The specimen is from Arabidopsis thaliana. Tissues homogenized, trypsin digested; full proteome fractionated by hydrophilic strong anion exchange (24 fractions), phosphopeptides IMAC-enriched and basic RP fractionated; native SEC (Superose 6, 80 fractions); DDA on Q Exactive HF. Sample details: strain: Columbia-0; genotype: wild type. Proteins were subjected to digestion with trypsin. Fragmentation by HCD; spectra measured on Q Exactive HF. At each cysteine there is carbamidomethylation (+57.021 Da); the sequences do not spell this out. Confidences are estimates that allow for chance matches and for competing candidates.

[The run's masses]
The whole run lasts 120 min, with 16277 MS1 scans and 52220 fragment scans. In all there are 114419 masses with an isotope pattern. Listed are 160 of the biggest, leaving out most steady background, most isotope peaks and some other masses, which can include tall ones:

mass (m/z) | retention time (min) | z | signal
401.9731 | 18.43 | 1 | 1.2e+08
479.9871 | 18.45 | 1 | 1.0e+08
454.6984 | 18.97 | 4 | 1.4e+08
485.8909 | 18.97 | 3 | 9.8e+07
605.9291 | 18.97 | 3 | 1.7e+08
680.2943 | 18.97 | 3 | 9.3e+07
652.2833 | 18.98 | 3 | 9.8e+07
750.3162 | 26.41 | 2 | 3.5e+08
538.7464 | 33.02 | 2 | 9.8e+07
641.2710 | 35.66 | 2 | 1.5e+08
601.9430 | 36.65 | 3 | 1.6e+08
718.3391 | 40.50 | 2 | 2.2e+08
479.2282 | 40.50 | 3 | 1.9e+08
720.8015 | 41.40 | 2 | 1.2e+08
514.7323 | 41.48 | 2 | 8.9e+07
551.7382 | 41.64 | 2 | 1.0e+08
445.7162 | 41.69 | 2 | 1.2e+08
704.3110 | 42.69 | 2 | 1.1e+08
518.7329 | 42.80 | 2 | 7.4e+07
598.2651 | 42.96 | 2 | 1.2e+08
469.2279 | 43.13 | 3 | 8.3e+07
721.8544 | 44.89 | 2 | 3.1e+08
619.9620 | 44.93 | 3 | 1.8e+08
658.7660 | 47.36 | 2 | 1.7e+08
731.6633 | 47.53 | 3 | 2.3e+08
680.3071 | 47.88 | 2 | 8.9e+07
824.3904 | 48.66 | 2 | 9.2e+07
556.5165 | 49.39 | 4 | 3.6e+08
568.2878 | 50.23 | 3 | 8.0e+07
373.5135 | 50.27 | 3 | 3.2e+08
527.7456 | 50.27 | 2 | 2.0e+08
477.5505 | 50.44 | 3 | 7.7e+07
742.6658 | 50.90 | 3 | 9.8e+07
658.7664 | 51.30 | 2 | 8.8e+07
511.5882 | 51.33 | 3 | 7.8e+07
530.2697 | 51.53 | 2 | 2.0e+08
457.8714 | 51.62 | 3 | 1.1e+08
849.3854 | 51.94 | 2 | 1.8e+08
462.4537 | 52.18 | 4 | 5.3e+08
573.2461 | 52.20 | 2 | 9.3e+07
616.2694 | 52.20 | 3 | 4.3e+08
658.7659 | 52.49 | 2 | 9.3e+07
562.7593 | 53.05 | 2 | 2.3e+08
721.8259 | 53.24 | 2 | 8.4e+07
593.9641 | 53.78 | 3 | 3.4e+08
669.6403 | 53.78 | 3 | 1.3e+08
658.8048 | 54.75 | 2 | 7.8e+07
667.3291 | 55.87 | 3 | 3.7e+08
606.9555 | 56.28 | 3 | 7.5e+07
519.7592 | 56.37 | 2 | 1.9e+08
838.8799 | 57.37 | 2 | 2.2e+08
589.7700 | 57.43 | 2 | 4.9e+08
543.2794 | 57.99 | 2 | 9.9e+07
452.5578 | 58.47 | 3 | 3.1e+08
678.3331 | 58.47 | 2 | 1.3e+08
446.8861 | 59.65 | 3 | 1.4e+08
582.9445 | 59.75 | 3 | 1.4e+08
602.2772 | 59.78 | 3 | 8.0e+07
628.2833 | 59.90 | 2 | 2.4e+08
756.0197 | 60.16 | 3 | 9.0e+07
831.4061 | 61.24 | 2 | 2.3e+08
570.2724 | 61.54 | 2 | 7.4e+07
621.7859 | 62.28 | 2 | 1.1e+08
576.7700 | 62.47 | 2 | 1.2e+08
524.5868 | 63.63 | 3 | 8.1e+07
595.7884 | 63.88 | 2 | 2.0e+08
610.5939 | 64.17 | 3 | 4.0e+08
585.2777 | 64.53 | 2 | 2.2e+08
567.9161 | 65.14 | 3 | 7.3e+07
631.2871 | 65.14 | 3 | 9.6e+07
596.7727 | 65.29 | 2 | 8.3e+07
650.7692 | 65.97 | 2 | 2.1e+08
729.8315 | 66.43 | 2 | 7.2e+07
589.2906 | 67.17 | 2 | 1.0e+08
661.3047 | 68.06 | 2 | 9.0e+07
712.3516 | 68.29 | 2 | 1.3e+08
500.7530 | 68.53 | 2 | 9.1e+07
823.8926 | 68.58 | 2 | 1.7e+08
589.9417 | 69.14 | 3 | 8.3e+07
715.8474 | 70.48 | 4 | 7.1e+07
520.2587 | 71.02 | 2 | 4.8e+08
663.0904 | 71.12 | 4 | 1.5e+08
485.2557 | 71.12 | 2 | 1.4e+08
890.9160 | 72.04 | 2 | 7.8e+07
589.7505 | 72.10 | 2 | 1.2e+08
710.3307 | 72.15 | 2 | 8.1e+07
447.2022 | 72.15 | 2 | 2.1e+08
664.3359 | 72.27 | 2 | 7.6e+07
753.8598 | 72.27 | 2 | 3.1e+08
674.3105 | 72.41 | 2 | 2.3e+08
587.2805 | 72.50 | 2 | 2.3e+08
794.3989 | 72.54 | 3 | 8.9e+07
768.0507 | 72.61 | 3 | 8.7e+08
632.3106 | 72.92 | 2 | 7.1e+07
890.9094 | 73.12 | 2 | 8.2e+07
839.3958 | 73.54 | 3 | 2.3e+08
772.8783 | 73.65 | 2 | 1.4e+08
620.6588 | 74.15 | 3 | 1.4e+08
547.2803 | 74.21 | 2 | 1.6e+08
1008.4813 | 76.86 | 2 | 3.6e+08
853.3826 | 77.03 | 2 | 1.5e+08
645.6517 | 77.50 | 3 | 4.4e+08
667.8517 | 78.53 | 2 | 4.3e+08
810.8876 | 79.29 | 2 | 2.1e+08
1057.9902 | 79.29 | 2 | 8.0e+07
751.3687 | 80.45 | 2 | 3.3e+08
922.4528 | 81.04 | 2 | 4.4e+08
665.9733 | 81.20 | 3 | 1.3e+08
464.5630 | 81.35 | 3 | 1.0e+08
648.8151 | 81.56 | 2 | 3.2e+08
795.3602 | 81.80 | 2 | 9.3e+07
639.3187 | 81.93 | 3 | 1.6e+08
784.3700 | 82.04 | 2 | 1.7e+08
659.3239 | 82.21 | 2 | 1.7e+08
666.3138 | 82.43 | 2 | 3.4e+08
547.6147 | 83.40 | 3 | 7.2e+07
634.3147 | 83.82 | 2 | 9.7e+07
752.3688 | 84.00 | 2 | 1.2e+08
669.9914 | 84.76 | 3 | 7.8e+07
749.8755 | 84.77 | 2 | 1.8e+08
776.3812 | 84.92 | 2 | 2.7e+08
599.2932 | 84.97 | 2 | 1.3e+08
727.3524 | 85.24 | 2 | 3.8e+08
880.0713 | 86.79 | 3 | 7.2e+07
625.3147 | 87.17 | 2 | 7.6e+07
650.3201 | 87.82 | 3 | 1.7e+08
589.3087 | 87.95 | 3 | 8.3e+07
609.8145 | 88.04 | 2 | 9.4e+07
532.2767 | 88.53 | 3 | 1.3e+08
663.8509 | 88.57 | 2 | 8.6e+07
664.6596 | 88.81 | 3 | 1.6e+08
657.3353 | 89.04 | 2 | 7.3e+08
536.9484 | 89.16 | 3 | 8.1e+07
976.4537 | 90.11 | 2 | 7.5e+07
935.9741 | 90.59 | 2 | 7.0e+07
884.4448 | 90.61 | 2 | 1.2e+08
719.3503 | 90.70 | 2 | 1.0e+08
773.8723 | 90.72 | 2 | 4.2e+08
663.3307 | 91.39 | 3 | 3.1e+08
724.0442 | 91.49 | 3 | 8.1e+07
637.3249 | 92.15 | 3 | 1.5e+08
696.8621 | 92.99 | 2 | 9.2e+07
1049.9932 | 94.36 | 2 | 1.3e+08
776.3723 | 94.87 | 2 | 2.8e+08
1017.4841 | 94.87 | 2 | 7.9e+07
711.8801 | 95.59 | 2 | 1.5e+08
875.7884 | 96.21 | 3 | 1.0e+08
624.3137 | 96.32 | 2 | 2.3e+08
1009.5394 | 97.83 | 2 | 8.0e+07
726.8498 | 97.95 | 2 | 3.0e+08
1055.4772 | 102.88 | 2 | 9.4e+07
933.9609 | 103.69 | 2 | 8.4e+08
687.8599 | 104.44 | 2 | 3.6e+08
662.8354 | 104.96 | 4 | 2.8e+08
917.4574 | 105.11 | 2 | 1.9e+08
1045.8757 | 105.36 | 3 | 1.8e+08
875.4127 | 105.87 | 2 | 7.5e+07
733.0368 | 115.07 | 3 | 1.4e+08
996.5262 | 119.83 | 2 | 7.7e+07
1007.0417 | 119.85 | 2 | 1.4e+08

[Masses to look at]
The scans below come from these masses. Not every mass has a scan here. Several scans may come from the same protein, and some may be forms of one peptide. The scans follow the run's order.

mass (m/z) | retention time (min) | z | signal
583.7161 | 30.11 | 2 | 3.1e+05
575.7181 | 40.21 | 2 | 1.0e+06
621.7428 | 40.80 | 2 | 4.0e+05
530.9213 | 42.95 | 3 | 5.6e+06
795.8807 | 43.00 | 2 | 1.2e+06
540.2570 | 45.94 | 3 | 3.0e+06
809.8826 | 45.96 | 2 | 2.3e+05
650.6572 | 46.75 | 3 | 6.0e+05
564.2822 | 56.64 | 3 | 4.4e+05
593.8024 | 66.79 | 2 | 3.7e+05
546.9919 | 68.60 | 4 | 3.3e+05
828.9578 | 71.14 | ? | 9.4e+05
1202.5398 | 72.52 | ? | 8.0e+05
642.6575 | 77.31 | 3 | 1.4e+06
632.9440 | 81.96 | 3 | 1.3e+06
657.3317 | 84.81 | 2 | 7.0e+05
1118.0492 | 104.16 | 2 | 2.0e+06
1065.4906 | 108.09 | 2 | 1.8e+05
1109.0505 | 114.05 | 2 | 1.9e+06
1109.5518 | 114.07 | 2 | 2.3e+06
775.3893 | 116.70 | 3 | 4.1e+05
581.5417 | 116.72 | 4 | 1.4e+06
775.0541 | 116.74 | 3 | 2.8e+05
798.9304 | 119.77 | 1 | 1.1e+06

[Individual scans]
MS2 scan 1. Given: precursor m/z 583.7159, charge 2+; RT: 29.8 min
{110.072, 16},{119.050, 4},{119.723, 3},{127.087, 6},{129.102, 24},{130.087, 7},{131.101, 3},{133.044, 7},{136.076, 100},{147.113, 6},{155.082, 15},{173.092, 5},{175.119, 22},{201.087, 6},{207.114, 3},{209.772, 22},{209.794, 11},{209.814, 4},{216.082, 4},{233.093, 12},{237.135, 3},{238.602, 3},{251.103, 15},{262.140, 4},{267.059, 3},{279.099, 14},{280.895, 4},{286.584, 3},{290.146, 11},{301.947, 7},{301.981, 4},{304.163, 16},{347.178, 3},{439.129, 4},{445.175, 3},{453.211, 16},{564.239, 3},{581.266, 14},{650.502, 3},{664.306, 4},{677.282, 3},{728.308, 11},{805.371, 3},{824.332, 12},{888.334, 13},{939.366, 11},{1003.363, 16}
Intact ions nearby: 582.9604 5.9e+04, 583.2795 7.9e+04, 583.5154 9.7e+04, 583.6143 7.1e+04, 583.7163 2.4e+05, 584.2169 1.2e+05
Leading candidate: YDCM(+15.99)QYDR (prob. 0.99)
Explained peaks: [(133.044, "immonium C(cam)"), (136.076, "immonium Y"), (175.119, "y1"), (251.103, "a2"), (279.099, "b2"), (290.146, "y2"), (439.129, "b3"), (453.211, "y3"), (564.239, "y4-NH3"), (581.266, "y4"), (664.306, "y5-CH4SO"), (728.308, "y5"), (824.332, "y6-CH4SO"), (888.334, "y6"), (939.366, "y7-CH4SO"), (1003.363, "y7")]

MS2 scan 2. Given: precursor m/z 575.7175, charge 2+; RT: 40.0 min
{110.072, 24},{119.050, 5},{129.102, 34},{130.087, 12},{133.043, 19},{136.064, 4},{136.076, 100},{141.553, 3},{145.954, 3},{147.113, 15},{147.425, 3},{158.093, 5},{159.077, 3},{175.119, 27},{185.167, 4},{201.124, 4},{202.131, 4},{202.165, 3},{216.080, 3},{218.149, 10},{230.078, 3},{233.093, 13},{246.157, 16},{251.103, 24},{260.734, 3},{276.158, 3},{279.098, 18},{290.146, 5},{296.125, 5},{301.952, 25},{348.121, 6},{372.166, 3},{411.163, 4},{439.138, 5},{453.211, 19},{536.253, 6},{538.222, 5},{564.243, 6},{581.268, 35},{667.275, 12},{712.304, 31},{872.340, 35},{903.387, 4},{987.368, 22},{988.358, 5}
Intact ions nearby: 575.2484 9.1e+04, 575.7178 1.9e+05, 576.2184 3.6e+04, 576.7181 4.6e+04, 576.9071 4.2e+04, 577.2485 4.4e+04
Relative to scan 1, the neutral mass is about 16.00 Da lighter. Shared peaks include scan 1's b2, y1, y2, y3 and y4. Moved by the same mass: that scan's y5 to 712.304, y6 to 872.340, y7 to 987.368.
Leading candidate: YDCMQYDR (prob. 0.99)
Explained peaks: [(133.043, "immonium C(cam)"), (136.076, "immonium Y"), (158.093, "y1-NH3"), (175.119, "y1"), (251.103, "a2"), (279.098, "b2"), (290.146, "y2"), (453.211, "y3"), (564.243, "y4-NH3"), (581.268, "y4"), (712.304, "y5"), (872.340, "y6"), (987.368, "y7")]

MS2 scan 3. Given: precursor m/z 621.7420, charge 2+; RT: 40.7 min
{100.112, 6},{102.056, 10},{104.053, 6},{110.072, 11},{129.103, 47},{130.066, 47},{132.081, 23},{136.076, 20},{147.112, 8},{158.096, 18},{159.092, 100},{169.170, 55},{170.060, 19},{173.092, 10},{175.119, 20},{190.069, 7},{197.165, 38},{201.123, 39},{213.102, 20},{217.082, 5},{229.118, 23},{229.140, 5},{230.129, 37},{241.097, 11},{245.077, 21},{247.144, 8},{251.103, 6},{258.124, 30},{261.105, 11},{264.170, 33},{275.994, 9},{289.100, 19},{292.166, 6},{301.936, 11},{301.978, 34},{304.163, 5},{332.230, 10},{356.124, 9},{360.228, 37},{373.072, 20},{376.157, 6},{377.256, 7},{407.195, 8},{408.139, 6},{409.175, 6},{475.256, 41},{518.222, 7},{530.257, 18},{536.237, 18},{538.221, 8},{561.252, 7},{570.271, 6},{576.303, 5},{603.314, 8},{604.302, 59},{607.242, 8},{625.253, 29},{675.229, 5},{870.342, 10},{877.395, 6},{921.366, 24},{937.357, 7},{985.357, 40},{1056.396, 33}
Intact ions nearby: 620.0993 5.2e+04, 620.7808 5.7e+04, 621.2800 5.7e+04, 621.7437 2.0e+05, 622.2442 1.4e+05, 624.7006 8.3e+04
Leading candidate: WADNMSEM(+15.99)DK (prob. 0.99)
Explained peaks: [(102.056, "immonium E"), (104.053, "immonium M"), (129.103, "y1-H2O"), (147.112, "y1"), (159.092, "immonium W"), (230.129, "a2"), (258.124, "b2"), (409.175, "y3"), (538.221, "y4"), (561.252, "y5-CH4SO"), (607.242, "y5-H2O"), (625.253, "y5"), (870.342, "y7"), (921.366, "y8-CH4SO"), (985.357, "y8"), (1056.396, "y9")]

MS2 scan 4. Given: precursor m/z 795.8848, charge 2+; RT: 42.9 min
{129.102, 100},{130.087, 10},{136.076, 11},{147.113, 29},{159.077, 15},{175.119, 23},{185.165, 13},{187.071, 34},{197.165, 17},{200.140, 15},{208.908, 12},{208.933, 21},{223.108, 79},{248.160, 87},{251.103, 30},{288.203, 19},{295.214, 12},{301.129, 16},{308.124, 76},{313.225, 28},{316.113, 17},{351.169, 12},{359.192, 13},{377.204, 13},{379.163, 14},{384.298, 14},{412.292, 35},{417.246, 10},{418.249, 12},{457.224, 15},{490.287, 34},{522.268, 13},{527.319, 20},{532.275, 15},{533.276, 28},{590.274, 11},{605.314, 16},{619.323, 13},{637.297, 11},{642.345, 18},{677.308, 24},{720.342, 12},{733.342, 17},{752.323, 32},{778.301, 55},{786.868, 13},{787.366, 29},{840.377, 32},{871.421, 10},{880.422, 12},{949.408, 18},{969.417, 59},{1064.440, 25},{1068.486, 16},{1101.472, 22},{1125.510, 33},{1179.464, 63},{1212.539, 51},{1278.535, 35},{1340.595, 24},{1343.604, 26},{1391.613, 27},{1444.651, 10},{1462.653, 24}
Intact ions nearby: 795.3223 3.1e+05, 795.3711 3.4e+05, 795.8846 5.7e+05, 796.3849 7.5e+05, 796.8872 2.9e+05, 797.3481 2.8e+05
Leading candidate: KALVDDNDDDLETK (prob. 0.90)
Explained peaks: [(129.102, "y1-H2O"), (130.087, "y1-NH3"), (147.113, "y1"), (200.140, "b2"), (248.160, "y2"), (295.214, "b3-H2O"), (313.225, "b3"), (359.192, "y3-H2O"), (377.204, "y3"), (384.298, "a4"), (412.292, "b4"), (490.287, "y4"), (527.319, "b5"), (605.314, "y5"), (642.345, "b6"), (720.342, "y6"), (786.868, "prec-H2O^2+"), (787.366, "prec-NH3^2+"), (871.421, "b8"), (949.408, "y8"), (969.417, "b9-NH3"), (1064.440, "y9"), (1101.472, "b10"), (1179.464, "y10"), (1278.535, "y11"), (1343.604, "b12"), (1391.613, "y12"), (1444.651, "b13"), (1462.653, "y13")]

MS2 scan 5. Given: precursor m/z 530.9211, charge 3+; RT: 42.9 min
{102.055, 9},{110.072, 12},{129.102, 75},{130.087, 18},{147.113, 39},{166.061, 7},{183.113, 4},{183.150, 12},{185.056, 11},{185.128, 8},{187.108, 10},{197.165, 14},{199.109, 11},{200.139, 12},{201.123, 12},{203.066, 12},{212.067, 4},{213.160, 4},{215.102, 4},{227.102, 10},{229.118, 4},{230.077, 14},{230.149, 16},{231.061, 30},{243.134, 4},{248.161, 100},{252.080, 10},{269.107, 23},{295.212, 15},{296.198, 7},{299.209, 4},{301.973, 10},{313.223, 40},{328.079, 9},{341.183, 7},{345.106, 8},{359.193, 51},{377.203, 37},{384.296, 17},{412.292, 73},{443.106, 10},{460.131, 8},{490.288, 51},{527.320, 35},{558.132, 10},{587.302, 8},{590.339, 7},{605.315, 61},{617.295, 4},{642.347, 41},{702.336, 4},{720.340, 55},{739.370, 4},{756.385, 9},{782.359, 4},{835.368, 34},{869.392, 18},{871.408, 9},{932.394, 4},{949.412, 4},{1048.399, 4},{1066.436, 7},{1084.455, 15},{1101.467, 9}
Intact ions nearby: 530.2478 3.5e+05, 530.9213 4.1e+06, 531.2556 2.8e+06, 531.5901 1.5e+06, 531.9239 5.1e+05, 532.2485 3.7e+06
The same neutral mass as scan 4, in a different charge state and at about the same time. Recurring here: that scan's b10, y1, y2, y3, y4, y5, y6 and y8.
Leading candidate: KALVDDNDDDLETK (prob. 0.99)
Explained peaks: [(102.055, "immonium E"), (129.102, "y1-H2O"), (130.087, "y1-NH3"), (147.113, "y1"), (183.113, "b2-NH3"), (185.128, "AL internal"), (187.108, "VD-CO internal"), (200.139, "b2"), (201.123, "DL-CO internal"), (203.066, "DD-CO internal"), (213.160, "LV internal"), (215.102, "VD internal"), (229.118, "DL internal"), (230.077, "DN internal"), (230.149, "y2-H2O"), (231.061, "DD internal"), (243.134, "LE internal"), (248.161, "y2"), (295.212, "b3-H2O"), (296.198, "b3-NH3"), (313.223, "b3"), (345.106, "DDN internal"), (359.193, "y3-H2O"), (377.203, "y3"), (384.296, "a4"), (412.292, "b4"), (460.131, "DDND internal"), (490.288, "y4"), (527.320, "b5"), (587.302, "y5-H2O"), (605.315, "y5"), (642.347, "b6"), (702.336, "y6-H2O"), (720.340, "y6"), (756.385, "b7"), (835.368, "y7"), (871.408, "b8"), (949.412, "y8"), (1101.467, "b10")]

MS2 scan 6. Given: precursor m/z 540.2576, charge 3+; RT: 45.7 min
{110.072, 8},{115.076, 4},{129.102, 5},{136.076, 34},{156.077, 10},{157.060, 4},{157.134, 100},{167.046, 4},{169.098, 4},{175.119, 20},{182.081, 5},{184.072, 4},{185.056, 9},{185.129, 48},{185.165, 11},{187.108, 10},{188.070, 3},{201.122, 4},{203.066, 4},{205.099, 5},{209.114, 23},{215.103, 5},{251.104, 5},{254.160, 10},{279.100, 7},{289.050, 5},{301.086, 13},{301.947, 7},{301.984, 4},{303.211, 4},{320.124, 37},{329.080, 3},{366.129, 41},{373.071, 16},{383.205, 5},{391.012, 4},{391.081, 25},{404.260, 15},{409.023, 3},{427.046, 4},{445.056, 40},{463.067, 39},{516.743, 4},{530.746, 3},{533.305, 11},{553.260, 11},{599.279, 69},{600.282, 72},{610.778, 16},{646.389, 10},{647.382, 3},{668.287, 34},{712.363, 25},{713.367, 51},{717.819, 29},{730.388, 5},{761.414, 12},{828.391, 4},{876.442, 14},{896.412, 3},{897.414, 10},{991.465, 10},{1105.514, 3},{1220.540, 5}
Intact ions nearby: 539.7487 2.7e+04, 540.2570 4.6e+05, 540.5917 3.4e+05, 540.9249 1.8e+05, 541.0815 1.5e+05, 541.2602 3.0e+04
Leading candidate: ALVDDNDDDLETKR (prob. 0.99)
Explained peaks: [(157.134, "a2"), (175.119, "y1"), (185.129, "b2"), (303.211, "y2"), (404.260, "y3"), (533.305, "y4"), (553.260, "y9^2+"), (610.778, "y10^2+"), (646.389, "y5"), (668.287, "y11^2+"), (717.819, "y12^2+"), (761.414, "y6"), (876.442, "y7"), (991.465, "y8"), (1105.514, "y9"), (1220.540, "y10")]

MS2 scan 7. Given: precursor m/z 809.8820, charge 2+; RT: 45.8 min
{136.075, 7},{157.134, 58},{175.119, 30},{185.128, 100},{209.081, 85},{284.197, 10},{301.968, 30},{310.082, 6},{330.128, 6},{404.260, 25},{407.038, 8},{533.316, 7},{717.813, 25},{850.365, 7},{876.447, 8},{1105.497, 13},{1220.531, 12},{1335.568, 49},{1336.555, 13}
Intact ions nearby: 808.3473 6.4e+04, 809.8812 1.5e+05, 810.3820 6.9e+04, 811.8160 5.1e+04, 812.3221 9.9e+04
The same neutral mass as scan 6, in a different charge state and at about the same time. The peaks in common include scan 6's b2, y1, y3, y7, y9, y10 and y12^2+.
Leading candidate: ALVDDNDDDLETKR (prob. 0.99)
Explained peaks: [(157.134, "a2"), (175.119, "y1"), (185.128, "b2"), (284.197, "b3"), (330.128, "VDD internal"), (404.260, "y3"), (717.813, "y12^2+"), (876.447, "y7"), (1105.497, "y9"), (1220.531, "y10"), (1335.568, "y11")]

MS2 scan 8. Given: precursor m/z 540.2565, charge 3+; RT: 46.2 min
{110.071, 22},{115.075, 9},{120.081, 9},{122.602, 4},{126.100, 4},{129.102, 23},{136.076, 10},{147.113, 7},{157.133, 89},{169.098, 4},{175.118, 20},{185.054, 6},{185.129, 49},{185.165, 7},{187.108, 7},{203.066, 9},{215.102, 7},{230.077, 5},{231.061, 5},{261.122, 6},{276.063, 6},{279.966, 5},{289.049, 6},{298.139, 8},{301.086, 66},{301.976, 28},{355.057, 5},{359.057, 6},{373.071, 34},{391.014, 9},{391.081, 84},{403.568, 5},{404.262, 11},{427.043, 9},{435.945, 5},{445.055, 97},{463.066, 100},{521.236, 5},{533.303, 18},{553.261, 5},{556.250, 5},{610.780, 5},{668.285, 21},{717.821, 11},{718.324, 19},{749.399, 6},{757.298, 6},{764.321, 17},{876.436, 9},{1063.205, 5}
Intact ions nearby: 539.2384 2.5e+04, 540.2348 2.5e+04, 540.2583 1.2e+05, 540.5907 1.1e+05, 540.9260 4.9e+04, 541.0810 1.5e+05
Same neutral mass as scan 7, at another charge and at about the same time. Recurring here: scan 7's b2, y1, y3, y7 and y12^2+.
Leading candidate: ALVDDNDDDLETKR (prob. 0.99)
Explained peaks: [(157.133, "a2"), (175.118, "y1"), (185.129, "b2"), (404.262, "y3"), (533.303, "y4"), (553.261, "y9^2+"), (610.780, "y10^2+"), (668.285, "y11^2+"), (717.821, "y12^2+"), (876.436, "y7")]

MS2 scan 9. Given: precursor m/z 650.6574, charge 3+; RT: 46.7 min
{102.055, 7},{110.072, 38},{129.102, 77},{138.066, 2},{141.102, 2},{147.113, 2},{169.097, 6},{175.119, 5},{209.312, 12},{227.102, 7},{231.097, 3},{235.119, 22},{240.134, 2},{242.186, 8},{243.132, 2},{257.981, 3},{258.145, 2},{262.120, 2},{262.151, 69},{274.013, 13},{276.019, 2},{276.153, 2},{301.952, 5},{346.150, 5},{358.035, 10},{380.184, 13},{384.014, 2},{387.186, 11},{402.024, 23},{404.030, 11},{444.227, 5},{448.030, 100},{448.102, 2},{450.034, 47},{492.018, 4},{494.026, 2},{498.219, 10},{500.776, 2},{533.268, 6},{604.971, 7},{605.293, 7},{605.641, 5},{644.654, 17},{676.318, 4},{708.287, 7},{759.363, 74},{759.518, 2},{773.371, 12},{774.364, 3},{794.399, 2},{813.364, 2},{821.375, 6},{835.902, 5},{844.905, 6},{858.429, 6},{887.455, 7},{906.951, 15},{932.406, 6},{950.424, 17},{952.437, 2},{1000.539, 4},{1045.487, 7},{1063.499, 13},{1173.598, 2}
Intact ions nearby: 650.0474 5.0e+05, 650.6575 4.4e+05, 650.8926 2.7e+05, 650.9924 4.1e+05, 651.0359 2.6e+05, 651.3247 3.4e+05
Leading candidate: HPEESQLEIKPEGVDSR (prob. 0.99)
Explained peaks: [(102.055, "immonium E"), (110.072, "immonium H"), (175.119, "y1"), (227.102, "PE internal"), (235.119, "b2"), (242.186, "IK internal"), (243.132, "LE internal"), (262.151, "y2"), (346.150, "b3-H2O"), (380.184, "y7^2+"), (444.227, "y8^2+"), (498.219, "PEGVD internal"), (500.776, "y9^2+"), (533.268, "y5"), (604.971, "y16^3+"), (644.654, "prec-H2O^3+"), (708.287, "b6"), (759.363, "y7"), (821.375, "b7"), (835.902, "b15-H2O^2+"), (844.905, "b15^2+"), (858.429, "y15^2+"), (887.455, "y8"), (906.951, "y16^2+"), (932.406, "b8-H2O"), (950.424, "b8"), (1000.539, "y9"), (1045.487, "b9-H2O"), (1063.499, "b9"), (1173.598, "b10-H2O")]

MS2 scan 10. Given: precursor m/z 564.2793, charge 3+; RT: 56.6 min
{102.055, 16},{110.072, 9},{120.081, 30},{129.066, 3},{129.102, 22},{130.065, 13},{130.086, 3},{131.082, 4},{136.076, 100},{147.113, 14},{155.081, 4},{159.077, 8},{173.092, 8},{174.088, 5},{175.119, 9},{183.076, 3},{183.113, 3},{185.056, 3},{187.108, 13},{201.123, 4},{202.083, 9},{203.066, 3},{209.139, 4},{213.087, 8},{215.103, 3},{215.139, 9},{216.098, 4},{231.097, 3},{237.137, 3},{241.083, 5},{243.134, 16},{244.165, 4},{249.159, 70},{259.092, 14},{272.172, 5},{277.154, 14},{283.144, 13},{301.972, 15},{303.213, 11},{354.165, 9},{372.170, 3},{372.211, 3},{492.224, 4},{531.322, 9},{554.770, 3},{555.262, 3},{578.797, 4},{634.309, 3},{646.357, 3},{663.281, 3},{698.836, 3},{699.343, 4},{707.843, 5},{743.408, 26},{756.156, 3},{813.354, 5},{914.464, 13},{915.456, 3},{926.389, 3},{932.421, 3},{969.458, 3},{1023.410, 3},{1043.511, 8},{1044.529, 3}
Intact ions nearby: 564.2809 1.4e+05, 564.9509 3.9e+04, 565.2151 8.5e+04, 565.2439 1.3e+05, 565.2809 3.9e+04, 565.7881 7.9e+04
Leading candidate: YIEELEGNPDIDRK (prob. 0.99)
Explained peaks: [(102.055, "immonium E"), (129.102, "y1-H2O"), (130.086, "y1-NH3"), (136.076, "immonium Y"), (147.113, "y1"), (213.087, "PD internal"), (215.139, "IE-CO internal"), (231.097, "EE-CO internal"), (241.083, "EE-H2O internal"), (243.134, "IE internal"), (249.159, "a2"), (259.092, "EE internal"), (277.154, "b2"), (303.213, "y2"), (372.211, "y6^2+"), (531.322, "y4"), (578.797, "y10^2+"), (634.309, "y11-H2O^2+"), (646.357, "y5"), (698.836, "y12-H2O^2+"), (699.343, "y12-NH3^2+"), (707.843, "y12^2+"), (743.408, "y6"), (914.464, "y8"), (1043.511, "y9")]

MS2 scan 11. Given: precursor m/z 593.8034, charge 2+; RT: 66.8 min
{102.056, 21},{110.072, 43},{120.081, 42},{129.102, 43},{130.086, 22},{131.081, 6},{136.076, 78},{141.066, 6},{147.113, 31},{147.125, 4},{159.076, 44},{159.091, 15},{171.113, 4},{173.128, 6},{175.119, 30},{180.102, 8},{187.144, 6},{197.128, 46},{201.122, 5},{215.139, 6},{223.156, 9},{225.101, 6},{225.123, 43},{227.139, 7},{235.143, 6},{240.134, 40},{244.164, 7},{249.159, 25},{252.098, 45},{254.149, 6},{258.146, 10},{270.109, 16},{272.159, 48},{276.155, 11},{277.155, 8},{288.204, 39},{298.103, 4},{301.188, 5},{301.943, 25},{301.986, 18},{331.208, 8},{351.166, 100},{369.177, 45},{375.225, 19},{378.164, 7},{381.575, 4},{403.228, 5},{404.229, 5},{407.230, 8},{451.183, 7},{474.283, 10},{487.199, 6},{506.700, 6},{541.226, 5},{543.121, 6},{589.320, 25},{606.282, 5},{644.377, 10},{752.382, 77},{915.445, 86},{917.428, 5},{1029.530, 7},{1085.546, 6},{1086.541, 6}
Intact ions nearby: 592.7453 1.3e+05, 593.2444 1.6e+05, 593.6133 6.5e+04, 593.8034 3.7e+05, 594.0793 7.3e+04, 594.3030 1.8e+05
Leading candidate: TGLYYDVVEK (prob. 0.99)
Explained peaks: [(102.056, "immonium E"), (129.102, "y1-H2O"), (130.086, "y1-NH3"), (131.081, "a2"), (136.076, "immonium Y"), (141.066, "b2-H2O"), (147.113, "y1"), (159.076, "b2"), (244.164, "a3"), (254.149, "b3-H2O"), (258.146, "y2-H2O"), (272.159, "b3"), (276.155, "y2"), (375.225, "y3"), (378.164, "YDV internal"), (541.226, "YYDV internal"), (589.320, "y5"), (752.382, "y6"), (915.445, "y7"), (1085.546, "y9"), (1086.541, "y9 isotope")]

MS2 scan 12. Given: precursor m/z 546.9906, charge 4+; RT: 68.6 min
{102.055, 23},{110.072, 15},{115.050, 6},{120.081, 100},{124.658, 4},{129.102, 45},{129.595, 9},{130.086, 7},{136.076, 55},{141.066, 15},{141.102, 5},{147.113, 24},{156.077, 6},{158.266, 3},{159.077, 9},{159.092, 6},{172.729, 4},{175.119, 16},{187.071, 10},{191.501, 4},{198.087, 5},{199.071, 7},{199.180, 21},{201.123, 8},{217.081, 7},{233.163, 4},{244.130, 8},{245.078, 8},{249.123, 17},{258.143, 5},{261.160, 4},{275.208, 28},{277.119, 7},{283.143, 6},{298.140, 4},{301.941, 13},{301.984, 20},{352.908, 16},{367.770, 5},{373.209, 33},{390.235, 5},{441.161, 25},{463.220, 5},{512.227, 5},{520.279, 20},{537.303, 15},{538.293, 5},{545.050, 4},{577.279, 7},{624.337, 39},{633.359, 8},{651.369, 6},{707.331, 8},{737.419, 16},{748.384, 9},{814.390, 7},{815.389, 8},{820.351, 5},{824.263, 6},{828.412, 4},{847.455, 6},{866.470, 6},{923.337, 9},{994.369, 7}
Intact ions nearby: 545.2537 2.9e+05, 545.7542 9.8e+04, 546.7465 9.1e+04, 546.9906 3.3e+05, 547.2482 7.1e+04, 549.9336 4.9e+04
Leading candidate: GGM(+15.99)DDDGKSEYFELSFDKK at M+1 (prob. 0.90)
Explained peaks: [(102.055, "immonium E"), (115.050, "b2"), (120.081, "immonium F"), (129.102, "y1-H2O"), (129.595, "y2-NH3^2+"), (130.086, "y1-NH3"), (136.076, "immonium Y"), (147.113, "y1"), (198.087, "b3-CH4SO"), (199.071, "SE-H2O internal"), (201.123, "LS internal"), (217.081, "SE internal"), (244.130, "DK internal"), (249.123, "FE-CO internal"), (275.208, "y2"), (277.119, "FE internal"), (373.209, "y3-NH3"), (390.235, "y3"), (463.220, "LSFD internal"), (520.279, "y4-NH3"), (537.303, "y4"), (624.337, "y5"), (737.419, "y6"), (866.470, "y7")]

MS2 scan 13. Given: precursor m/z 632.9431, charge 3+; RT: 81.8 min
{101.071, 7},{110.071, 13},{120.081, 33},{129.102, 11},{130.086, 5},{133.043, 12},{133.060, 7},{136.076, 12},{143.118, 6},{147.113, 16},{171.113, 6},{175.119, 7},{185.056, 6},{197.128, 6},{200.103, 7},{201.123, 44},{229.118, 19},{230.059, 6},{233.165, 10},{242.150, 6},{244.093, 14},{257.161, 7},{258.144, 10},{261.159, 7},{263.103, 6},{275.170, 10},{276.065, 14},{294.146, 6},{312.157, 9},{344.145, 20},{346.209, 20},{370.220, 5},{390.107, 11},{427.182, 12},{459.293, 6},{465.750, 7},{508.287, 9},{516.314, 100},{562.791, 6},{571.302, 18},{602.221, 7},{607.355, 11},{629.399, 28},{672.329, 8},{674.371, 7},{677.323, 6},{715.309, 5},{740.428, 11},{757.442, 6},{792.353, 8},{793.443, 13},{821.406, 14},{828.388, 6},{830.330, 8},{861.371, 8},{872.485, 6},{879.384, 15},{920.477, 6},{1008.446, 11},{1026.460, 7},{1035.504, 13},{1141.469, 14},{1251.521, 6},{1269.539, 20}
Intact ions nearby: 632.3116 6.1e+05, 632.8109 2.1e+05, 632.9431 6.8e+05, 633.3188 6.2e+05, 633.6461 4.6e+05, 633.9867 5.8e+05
Leading candidate: CDNYSDPNHWVSFVR at M+1 (prob. 0.99)
Explained peaks: [(110.071, "immonium H"), (120.081, "immonium F"), (133.043, "a1"), (136.076, "immonium Y"), (175.119, "y1"), (257.161, "y2-NH3"), (276.065, "b2"), (390.107, "b3"), (465.750, "y7^2+"), (508.287, "y4"), (562.791, "y9-NH3^2+"), (571.302, "y9^2+"), (607.355, "y5"), (672.329, "y11^2+")]

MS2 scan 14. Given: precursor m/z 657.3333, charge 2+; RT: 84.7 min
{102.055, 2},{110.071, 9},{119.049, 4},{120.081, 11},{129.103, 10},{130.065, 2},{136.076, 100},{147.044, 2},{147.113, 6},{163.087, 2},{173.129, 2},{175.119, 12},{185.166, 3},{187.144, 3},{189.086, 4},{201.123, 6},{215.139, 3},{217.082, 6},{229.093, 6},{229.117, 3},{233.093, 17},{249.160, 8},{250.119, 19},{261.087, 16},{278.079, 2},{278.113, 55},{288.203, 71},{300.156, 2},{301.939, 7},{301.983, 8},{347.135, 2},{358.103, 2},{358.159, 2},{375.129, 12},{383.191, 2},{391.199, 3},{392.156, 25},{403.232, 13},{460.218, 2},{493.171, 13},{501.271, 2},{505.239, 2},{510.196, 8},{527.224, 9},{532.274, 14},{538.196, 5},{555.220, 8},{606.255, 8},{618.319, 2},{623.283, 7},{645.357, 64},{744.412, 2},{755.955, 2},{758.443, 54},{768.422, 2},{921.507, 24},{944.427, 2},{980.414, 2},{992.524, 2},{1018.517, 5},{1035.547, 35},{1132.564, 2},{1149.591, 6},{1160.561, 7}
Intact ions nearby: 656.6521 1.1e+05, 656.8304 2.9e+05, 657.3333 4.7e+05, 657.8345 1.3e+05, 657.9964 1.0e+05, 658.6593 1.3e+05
Leading candidate: YNNYILEDLR at M+1 (prob. 0.99)
Explained peaks: [(102.055, "immonium E"), (136.076, "immonium Y"), (175.119, "y1"), (201.123, "DL-CO internal"), (229.093, "NN internal"), (229.117, "DL internal"), (250.119, "a2"), (261.087, "b2-NH3"), (278.113, "b2"), (288.203, "y2"), (358.159, "LED internal"), (375.129, "b3-NH3"), (391.199, "NYI internal"), (392.156, "b3"), (403.232, "y3"), (505.239, "NNYI internal"), (527.224, "a4"), (532.274, "y4"), (538.196, "b4-NH3"), (555.220, "b4"), (645.357, "y5"), (758.443, "y6"), (921.507, "y7"), (1018.517, "y8-NH3"), (1035.547, "y8"), (1132.564, "y9-NH3"), (1149.591, "y9")]

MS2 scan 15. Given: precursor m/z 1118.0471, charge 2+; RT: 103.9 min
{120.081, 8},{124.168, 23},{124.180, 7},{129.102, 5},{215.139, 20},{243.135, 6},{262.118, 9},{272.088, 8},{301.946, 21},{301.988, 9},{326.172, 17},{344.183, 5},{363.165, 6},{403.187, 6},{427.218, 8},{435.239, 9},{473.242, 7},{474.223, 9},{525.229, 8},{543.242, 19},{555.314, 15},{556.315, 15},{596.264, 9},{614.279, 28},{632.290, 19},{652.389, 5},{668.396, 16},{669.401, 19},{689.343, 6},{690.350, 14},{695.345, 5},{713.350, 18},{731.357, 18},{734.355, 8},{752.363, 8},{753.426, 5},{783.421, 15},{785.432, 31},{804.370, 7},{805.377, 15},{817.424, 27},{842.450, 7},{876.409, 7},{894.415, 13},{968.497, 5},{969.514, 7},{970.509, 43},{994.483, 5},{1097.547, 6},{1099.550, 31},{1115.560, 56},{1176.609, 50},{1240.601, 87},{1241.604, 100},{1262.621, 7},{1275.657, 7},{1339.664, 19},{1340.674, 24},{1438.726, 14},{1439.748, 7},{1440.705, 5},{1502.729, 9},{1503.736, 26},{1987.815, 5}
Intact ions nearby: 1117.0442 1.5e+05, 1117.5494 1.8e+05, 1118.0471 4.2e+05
Leading candidate: DSSLASAVYVPYYPGLDLM(+15.99)R at M+2 (prob. 0.90)
Explained peaks: [(272.088, "b3-H2O"), (403.187, "b4"), (435.239, "y3"), (474.223, "b5"), (543.242, "b6-H2O"), (614.279, "b7-H2O"), (632.290, "b7"), (713.350, "b8-H2O"), (731.357, "b8"), (753.426, "y7-CH4SO"), (817.424, "y7"), (876.409, "b9-H2O"), (894.415, "b9"), (1176.609, "y10-CH4SO"), (1240.601, "y10"), (1241.604, "y10 isotope"), (1339.664, "y11"), (1340.674, "y11 isotope"), (1502.729, "y12"), (1503.736, "y12 isotope")]

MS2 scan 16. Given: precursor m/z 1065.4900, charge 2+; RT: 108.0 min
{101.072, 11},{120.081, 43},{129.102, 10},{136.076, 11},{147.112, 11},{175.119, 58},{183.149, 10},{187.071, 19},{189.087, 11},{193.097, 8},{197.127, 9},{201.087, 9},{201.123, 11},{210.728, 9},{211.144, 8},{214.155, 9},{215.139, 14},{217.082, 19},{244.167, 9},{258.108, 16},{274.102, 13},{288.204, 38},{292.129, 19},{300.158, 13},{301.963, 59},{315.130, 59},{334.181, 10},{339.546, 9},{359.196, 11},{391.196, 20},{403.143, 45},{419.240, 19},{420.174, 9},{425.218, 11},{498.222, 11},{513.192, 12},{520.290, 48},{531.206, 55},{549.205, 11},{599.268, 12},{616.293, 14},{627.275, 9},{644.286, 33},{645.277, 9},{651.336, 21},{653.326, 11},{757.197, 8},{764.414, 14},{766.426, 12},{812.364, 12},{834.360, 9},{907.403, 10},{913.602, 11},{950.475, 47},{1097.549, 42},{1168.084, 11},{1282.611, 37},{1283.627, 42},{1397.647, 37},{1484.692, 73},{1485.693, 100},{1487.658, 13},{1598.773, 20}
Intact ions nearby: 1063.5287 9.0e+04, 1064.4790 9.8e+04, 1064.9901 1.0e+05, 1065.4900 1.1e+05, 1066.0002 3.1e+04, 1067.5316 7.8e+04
Leading candidate: SEGEQISDGQFGELMTMIR at M+2 (prob. 0.99)
Explained peaks: [(101.072, "immonium Q"), (120.081, "immonium F"), (175.119, "y1"), (187.071, "EG internal"), (189.087, "a2"), (201.123, "IS internal"), (217.082, "b2"), (258.108, "EQ internal"), (274.102, "b3"), (288.204, "y2"), (315.130, "GEQ internal"), (403.143, "b4"), (419.240, "y3"), (513.192, "b5-H2O"), (520.290, "y4"), (531.206, "b5"), (616.293, "a6"), (644.286, "b6"), (651.336, "y5"), (764.414, "y6"), (950.475, "y8"), (1097.549, "y9"), (1282.611, "y11"), (1397.647, "y12"), (1484.692, "y13"), (1485.693, "y13 isotope")]

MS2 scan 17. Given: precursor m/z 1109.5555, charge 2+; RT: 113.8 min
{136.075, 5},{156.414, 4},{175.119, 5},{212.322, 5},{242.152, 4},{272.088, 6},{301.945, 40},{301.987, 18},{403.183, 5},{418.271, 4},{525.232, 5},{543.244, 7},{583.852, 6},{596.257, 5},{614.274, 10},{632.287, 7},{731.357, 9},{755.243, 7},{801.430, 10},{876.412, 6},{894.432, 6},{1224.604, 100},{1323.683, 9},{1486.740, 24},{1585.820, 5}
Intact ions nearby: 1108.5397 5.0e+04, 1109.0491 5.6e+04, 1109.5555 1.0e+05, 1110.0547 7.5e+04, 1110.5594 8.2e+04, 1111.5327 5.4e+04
Leading candidate: DSSLASAVYVPYYPGLDLMR at M+1 (prob. 0.90)
Explained peaks: [(136.075, "immonium Y"), (175.119, "y1"), (272.088, "b3-H2O"), (403.183, "b4"), (543.244, "b6-H2O"), (614.274, "b7-H2O"), (632.287, "b7"), (731.357, "b8"), (801.430, "y7"), (876.412, "b9-H2O"), (894.432, "b9"), (1224.604, "y10"), (1323.683, "y11"), (1486.740, "y12"), (1585.820, "y13")]

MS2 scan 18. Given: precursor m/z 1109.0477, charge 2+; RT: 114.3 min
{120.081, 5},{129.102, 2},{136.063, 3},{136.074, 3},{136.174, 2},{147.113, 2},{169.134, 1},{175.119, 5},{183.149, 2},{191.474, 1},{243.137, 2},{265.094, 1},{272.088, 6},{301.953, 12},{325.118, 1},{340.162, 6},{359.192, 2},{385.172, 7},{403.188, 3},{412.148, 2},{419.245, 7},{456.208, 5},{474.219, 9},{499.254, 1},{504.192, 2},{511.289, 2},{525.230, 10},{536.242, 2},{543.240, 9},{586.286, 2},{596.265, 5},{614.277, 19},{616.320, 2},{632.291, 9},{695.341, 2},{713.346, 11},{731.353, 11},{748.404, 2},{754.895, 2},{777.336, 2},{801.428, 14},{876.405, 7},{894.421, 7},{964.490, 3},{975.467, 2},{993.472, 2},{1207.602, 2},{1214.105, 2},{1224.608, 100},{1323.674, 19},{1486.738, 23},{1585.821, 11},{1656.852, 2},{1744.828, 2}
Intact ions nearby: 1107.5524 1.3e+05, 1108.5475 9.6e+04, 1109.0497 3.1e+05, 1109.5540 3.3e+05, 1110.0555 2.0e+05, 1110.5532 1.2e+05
Leading candidate: DSSLASAVYVPYYPGLDLMR (prob. 0.99)
Explained peaks: [(136.074, "immonium Y"), (175.119, "y1"), (272.088, "b3-H2O"), (359.192, "SSLA internal"), (385.172, "b4-H2O"), (403.188, "b4"), (419.245, "y3"), (456.208, "b5-H2O"), (474.219, "b5"), (543.240, "b6-H2O"), (614.277, "b7-H2O"), (632.291, "b7"), (713.346, "b8-H2O"), (731.353, "b8"), (801.428, "y7"), (876.405, "b9-H2O"), (894.421, "b9"), (964.490, "y8"), (975.467, "b10-H2O"), (1224.608, "y10"), (1323.674, "y11"), (1486.738, "y12"), (1585.821, "y13"), (1656.852, "y14")]

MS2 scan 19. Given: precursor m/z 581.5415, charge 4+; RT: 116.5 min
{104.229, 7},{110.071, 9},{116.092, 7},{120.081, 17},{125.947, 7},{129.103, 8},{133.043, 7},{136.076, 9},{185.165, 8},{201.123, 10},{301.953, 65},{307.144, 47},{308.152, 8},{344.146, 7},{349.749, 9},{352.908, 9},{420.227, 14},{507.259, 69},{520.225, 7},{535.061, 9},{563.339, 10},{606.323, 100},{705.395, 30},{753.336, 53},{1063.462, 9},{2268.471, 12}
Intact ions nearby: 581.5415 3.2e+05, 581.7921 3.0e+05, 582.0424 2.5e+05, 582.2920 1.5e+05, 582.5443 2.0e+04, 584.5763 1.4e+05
Leading candidate: ISACHHLEDVLDDLVVSLCK (prob. 0.90)
Explained peaks: [(110.071, "immonium H"), (129.103, "y1-H2O"), (133.043, "immonium C(cam)"), (201.123, "b2"), (307.144, "y2"), (344.146, "EDV internal"), (420.227, "y3"), (507.259, "y4"), (606.323, "y5"), (705.395, "y6"), (753.336, "b13^2+"), (1063.462, "b9")]

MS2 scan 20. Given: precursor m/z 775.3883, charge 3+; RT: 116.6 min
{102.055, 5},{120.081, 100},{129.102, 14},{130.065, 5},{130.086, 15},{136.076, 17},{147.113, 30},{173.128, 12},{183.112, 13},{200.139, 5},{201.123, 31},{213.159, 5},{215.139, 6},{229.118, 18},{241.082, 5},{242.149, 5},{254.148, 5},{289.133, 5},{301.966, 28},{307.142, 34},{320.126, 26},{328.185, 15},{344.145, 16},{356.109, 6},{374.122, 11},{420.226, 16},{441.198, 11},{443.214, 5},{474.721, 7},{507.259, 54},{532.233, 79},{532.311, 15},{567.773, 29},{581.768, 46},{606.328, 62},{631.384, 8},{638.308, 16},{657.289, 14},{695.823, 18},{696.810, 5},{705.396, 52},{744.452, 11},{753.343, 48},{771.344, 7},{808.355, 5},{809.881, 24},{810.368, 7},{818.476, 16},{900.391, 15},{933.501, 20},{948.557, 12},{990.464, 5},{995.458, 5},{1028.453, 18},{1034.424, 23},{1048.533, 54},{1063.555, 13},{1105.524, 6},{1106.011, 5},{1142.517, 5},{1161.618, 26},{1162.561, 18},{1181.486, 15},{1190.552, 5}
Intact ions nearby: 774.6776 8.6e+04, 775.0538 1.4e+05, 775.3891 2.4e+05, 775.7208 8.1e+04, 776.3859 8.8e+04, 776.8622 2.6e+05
Leading candidate: ISACHHLEDVLDDLVVSLCK at M+1 (prob. 0.99)
Explained peaks: [(102.055, "immonium E"), (129.102, "y1-H2O"), (130.086, "y1-NH3"), (147.113, "y1"), (173.128, "a2"), (183.112, "b2-H2O"), (201.123, "b2"), (213.159, "VL internal"), (229.118, "LD internal"), (254.148, "b3-H2O"), (289.133, "y2-H2O"), (307.142, "y2"), (328.185, "DVL internal"), (344.145, "EDV internal"), (420.226, "y3"), (443.214, "DVLD internal"), (474.721, "b8^2+"), (507.259, "y4"), (532.233, "b9^2+"), (581.768, "b10^2+"), (606.328, "y5"), (638.308, "b11^2+"), (695.823, "b12^2+"), (705.396, "y6"), (753.343, "b13^2+"), (809.881, "b14^2+"), (818.476, "y7"), (933.501, "y8"), (1048.533, "y9"), (1105.524, "y19^2+"), (1161.618, "y10")]

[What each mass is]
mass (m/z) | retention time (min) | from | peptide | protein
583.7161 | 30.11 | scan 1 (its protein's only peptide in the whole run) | YDCM(+15.99)QYDR | SS4 (rests on one peptide)
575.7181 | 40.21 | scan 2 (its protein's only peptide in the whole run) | YDCMQYDR | SS4 (rests on one peptide)
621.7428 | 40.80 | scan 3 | WADNMSEM(+15.99)DK | CSN7
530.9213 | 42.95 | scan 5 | KALVDDNDDDLETK | GT11
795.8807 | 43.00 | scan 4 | KALVDDNDDDLETK | GT11
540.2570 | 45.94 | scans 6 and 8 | ALVDDNDDDLETKR | GT11
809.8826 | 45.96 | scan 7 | ALVDDNDDDLETKR | GT11
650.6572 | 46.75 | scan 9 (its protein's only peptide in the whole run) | HPEESQLEIKPEGVDSR | ACBP2 (rests on one peptide)
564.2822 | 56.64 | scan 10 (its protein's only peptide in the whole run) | YIEELEGNPDIDRK | Amine oxidase domain-containing protein (A0A654FBA2) (rests on one peptide)
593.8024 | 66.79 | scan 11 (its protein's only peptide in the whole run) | TGLYYDVVEK | GGH3 (rests on one peptide)
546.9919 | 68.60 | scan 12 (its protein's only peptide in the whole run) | GGM(+15.99)DDDGKSEYFELSFDKK at M+1 | At5g17760 (rests on one peptide)
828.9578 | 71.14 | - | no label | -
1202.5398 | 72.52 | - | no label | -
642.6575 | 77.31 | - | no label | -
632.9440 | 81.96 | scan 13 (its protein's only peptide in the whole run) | CDNYSDPNHWVSFVR at M+1 | GN (rests on one peptide)
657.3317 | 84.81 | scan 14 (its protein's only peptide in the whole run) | YNNYILEDLR at M+1 | hypothetical protein (A0A7G2ERK4) (rests on one peptide)
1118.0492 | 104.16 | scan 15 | DSSLASAVYVPYYPGLDLM(+15.99)R at M+2 | GT11
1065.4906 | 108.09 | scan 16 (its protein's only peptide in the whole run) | SEGEQISDGQFGELMTMIR at M+2 | SS4 (rests on one peptide)
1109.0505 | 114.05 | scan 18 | DSSLASAVYVPYYPGLDLMR | GT11
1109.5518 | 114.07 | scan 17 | DSSLASAVYVPYYPGLDLMR at M+1 | GT11
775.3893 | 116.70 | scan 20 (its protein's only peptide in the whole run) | ISACHHLEDVLDDLVVSLCK at M+1 | GN (rests on one peptide)
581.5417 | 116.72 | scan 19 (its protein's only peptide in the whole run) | ISACHHLEDVLDDLVVSLCK | GN (rests on one peptide)
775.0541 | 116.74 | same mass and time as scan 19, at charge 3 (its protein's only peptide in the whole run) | ISACHHLEDVLDDLVVSLCK | GN (rests on one peptide)
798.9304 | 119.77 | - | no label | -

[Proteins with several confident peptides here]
- Scans 1, 2 and 16: 2 peptides of Probable starch synthase 4, chloroplastic/amyloplastic (SS4, Q0WVX5). These scans cover residues 175-193 and 585-592 of its 1040 residues.
- Scans 4, 5, 6, 7, 8, 15, 17 and 18: 3 peptides of Probable xyloglucan galactosyltransferase GT11 (GT11, O81072). These scans cover residues 194-208 and 367-386 of its 720 residues.
- Scans 13, 19 and 20: 2 peptides of ARF guanine-nucleotide exchange factor GNOM (GN, Q42510). These scans cover residues 542-556 and 827-846 of its 1451 residues.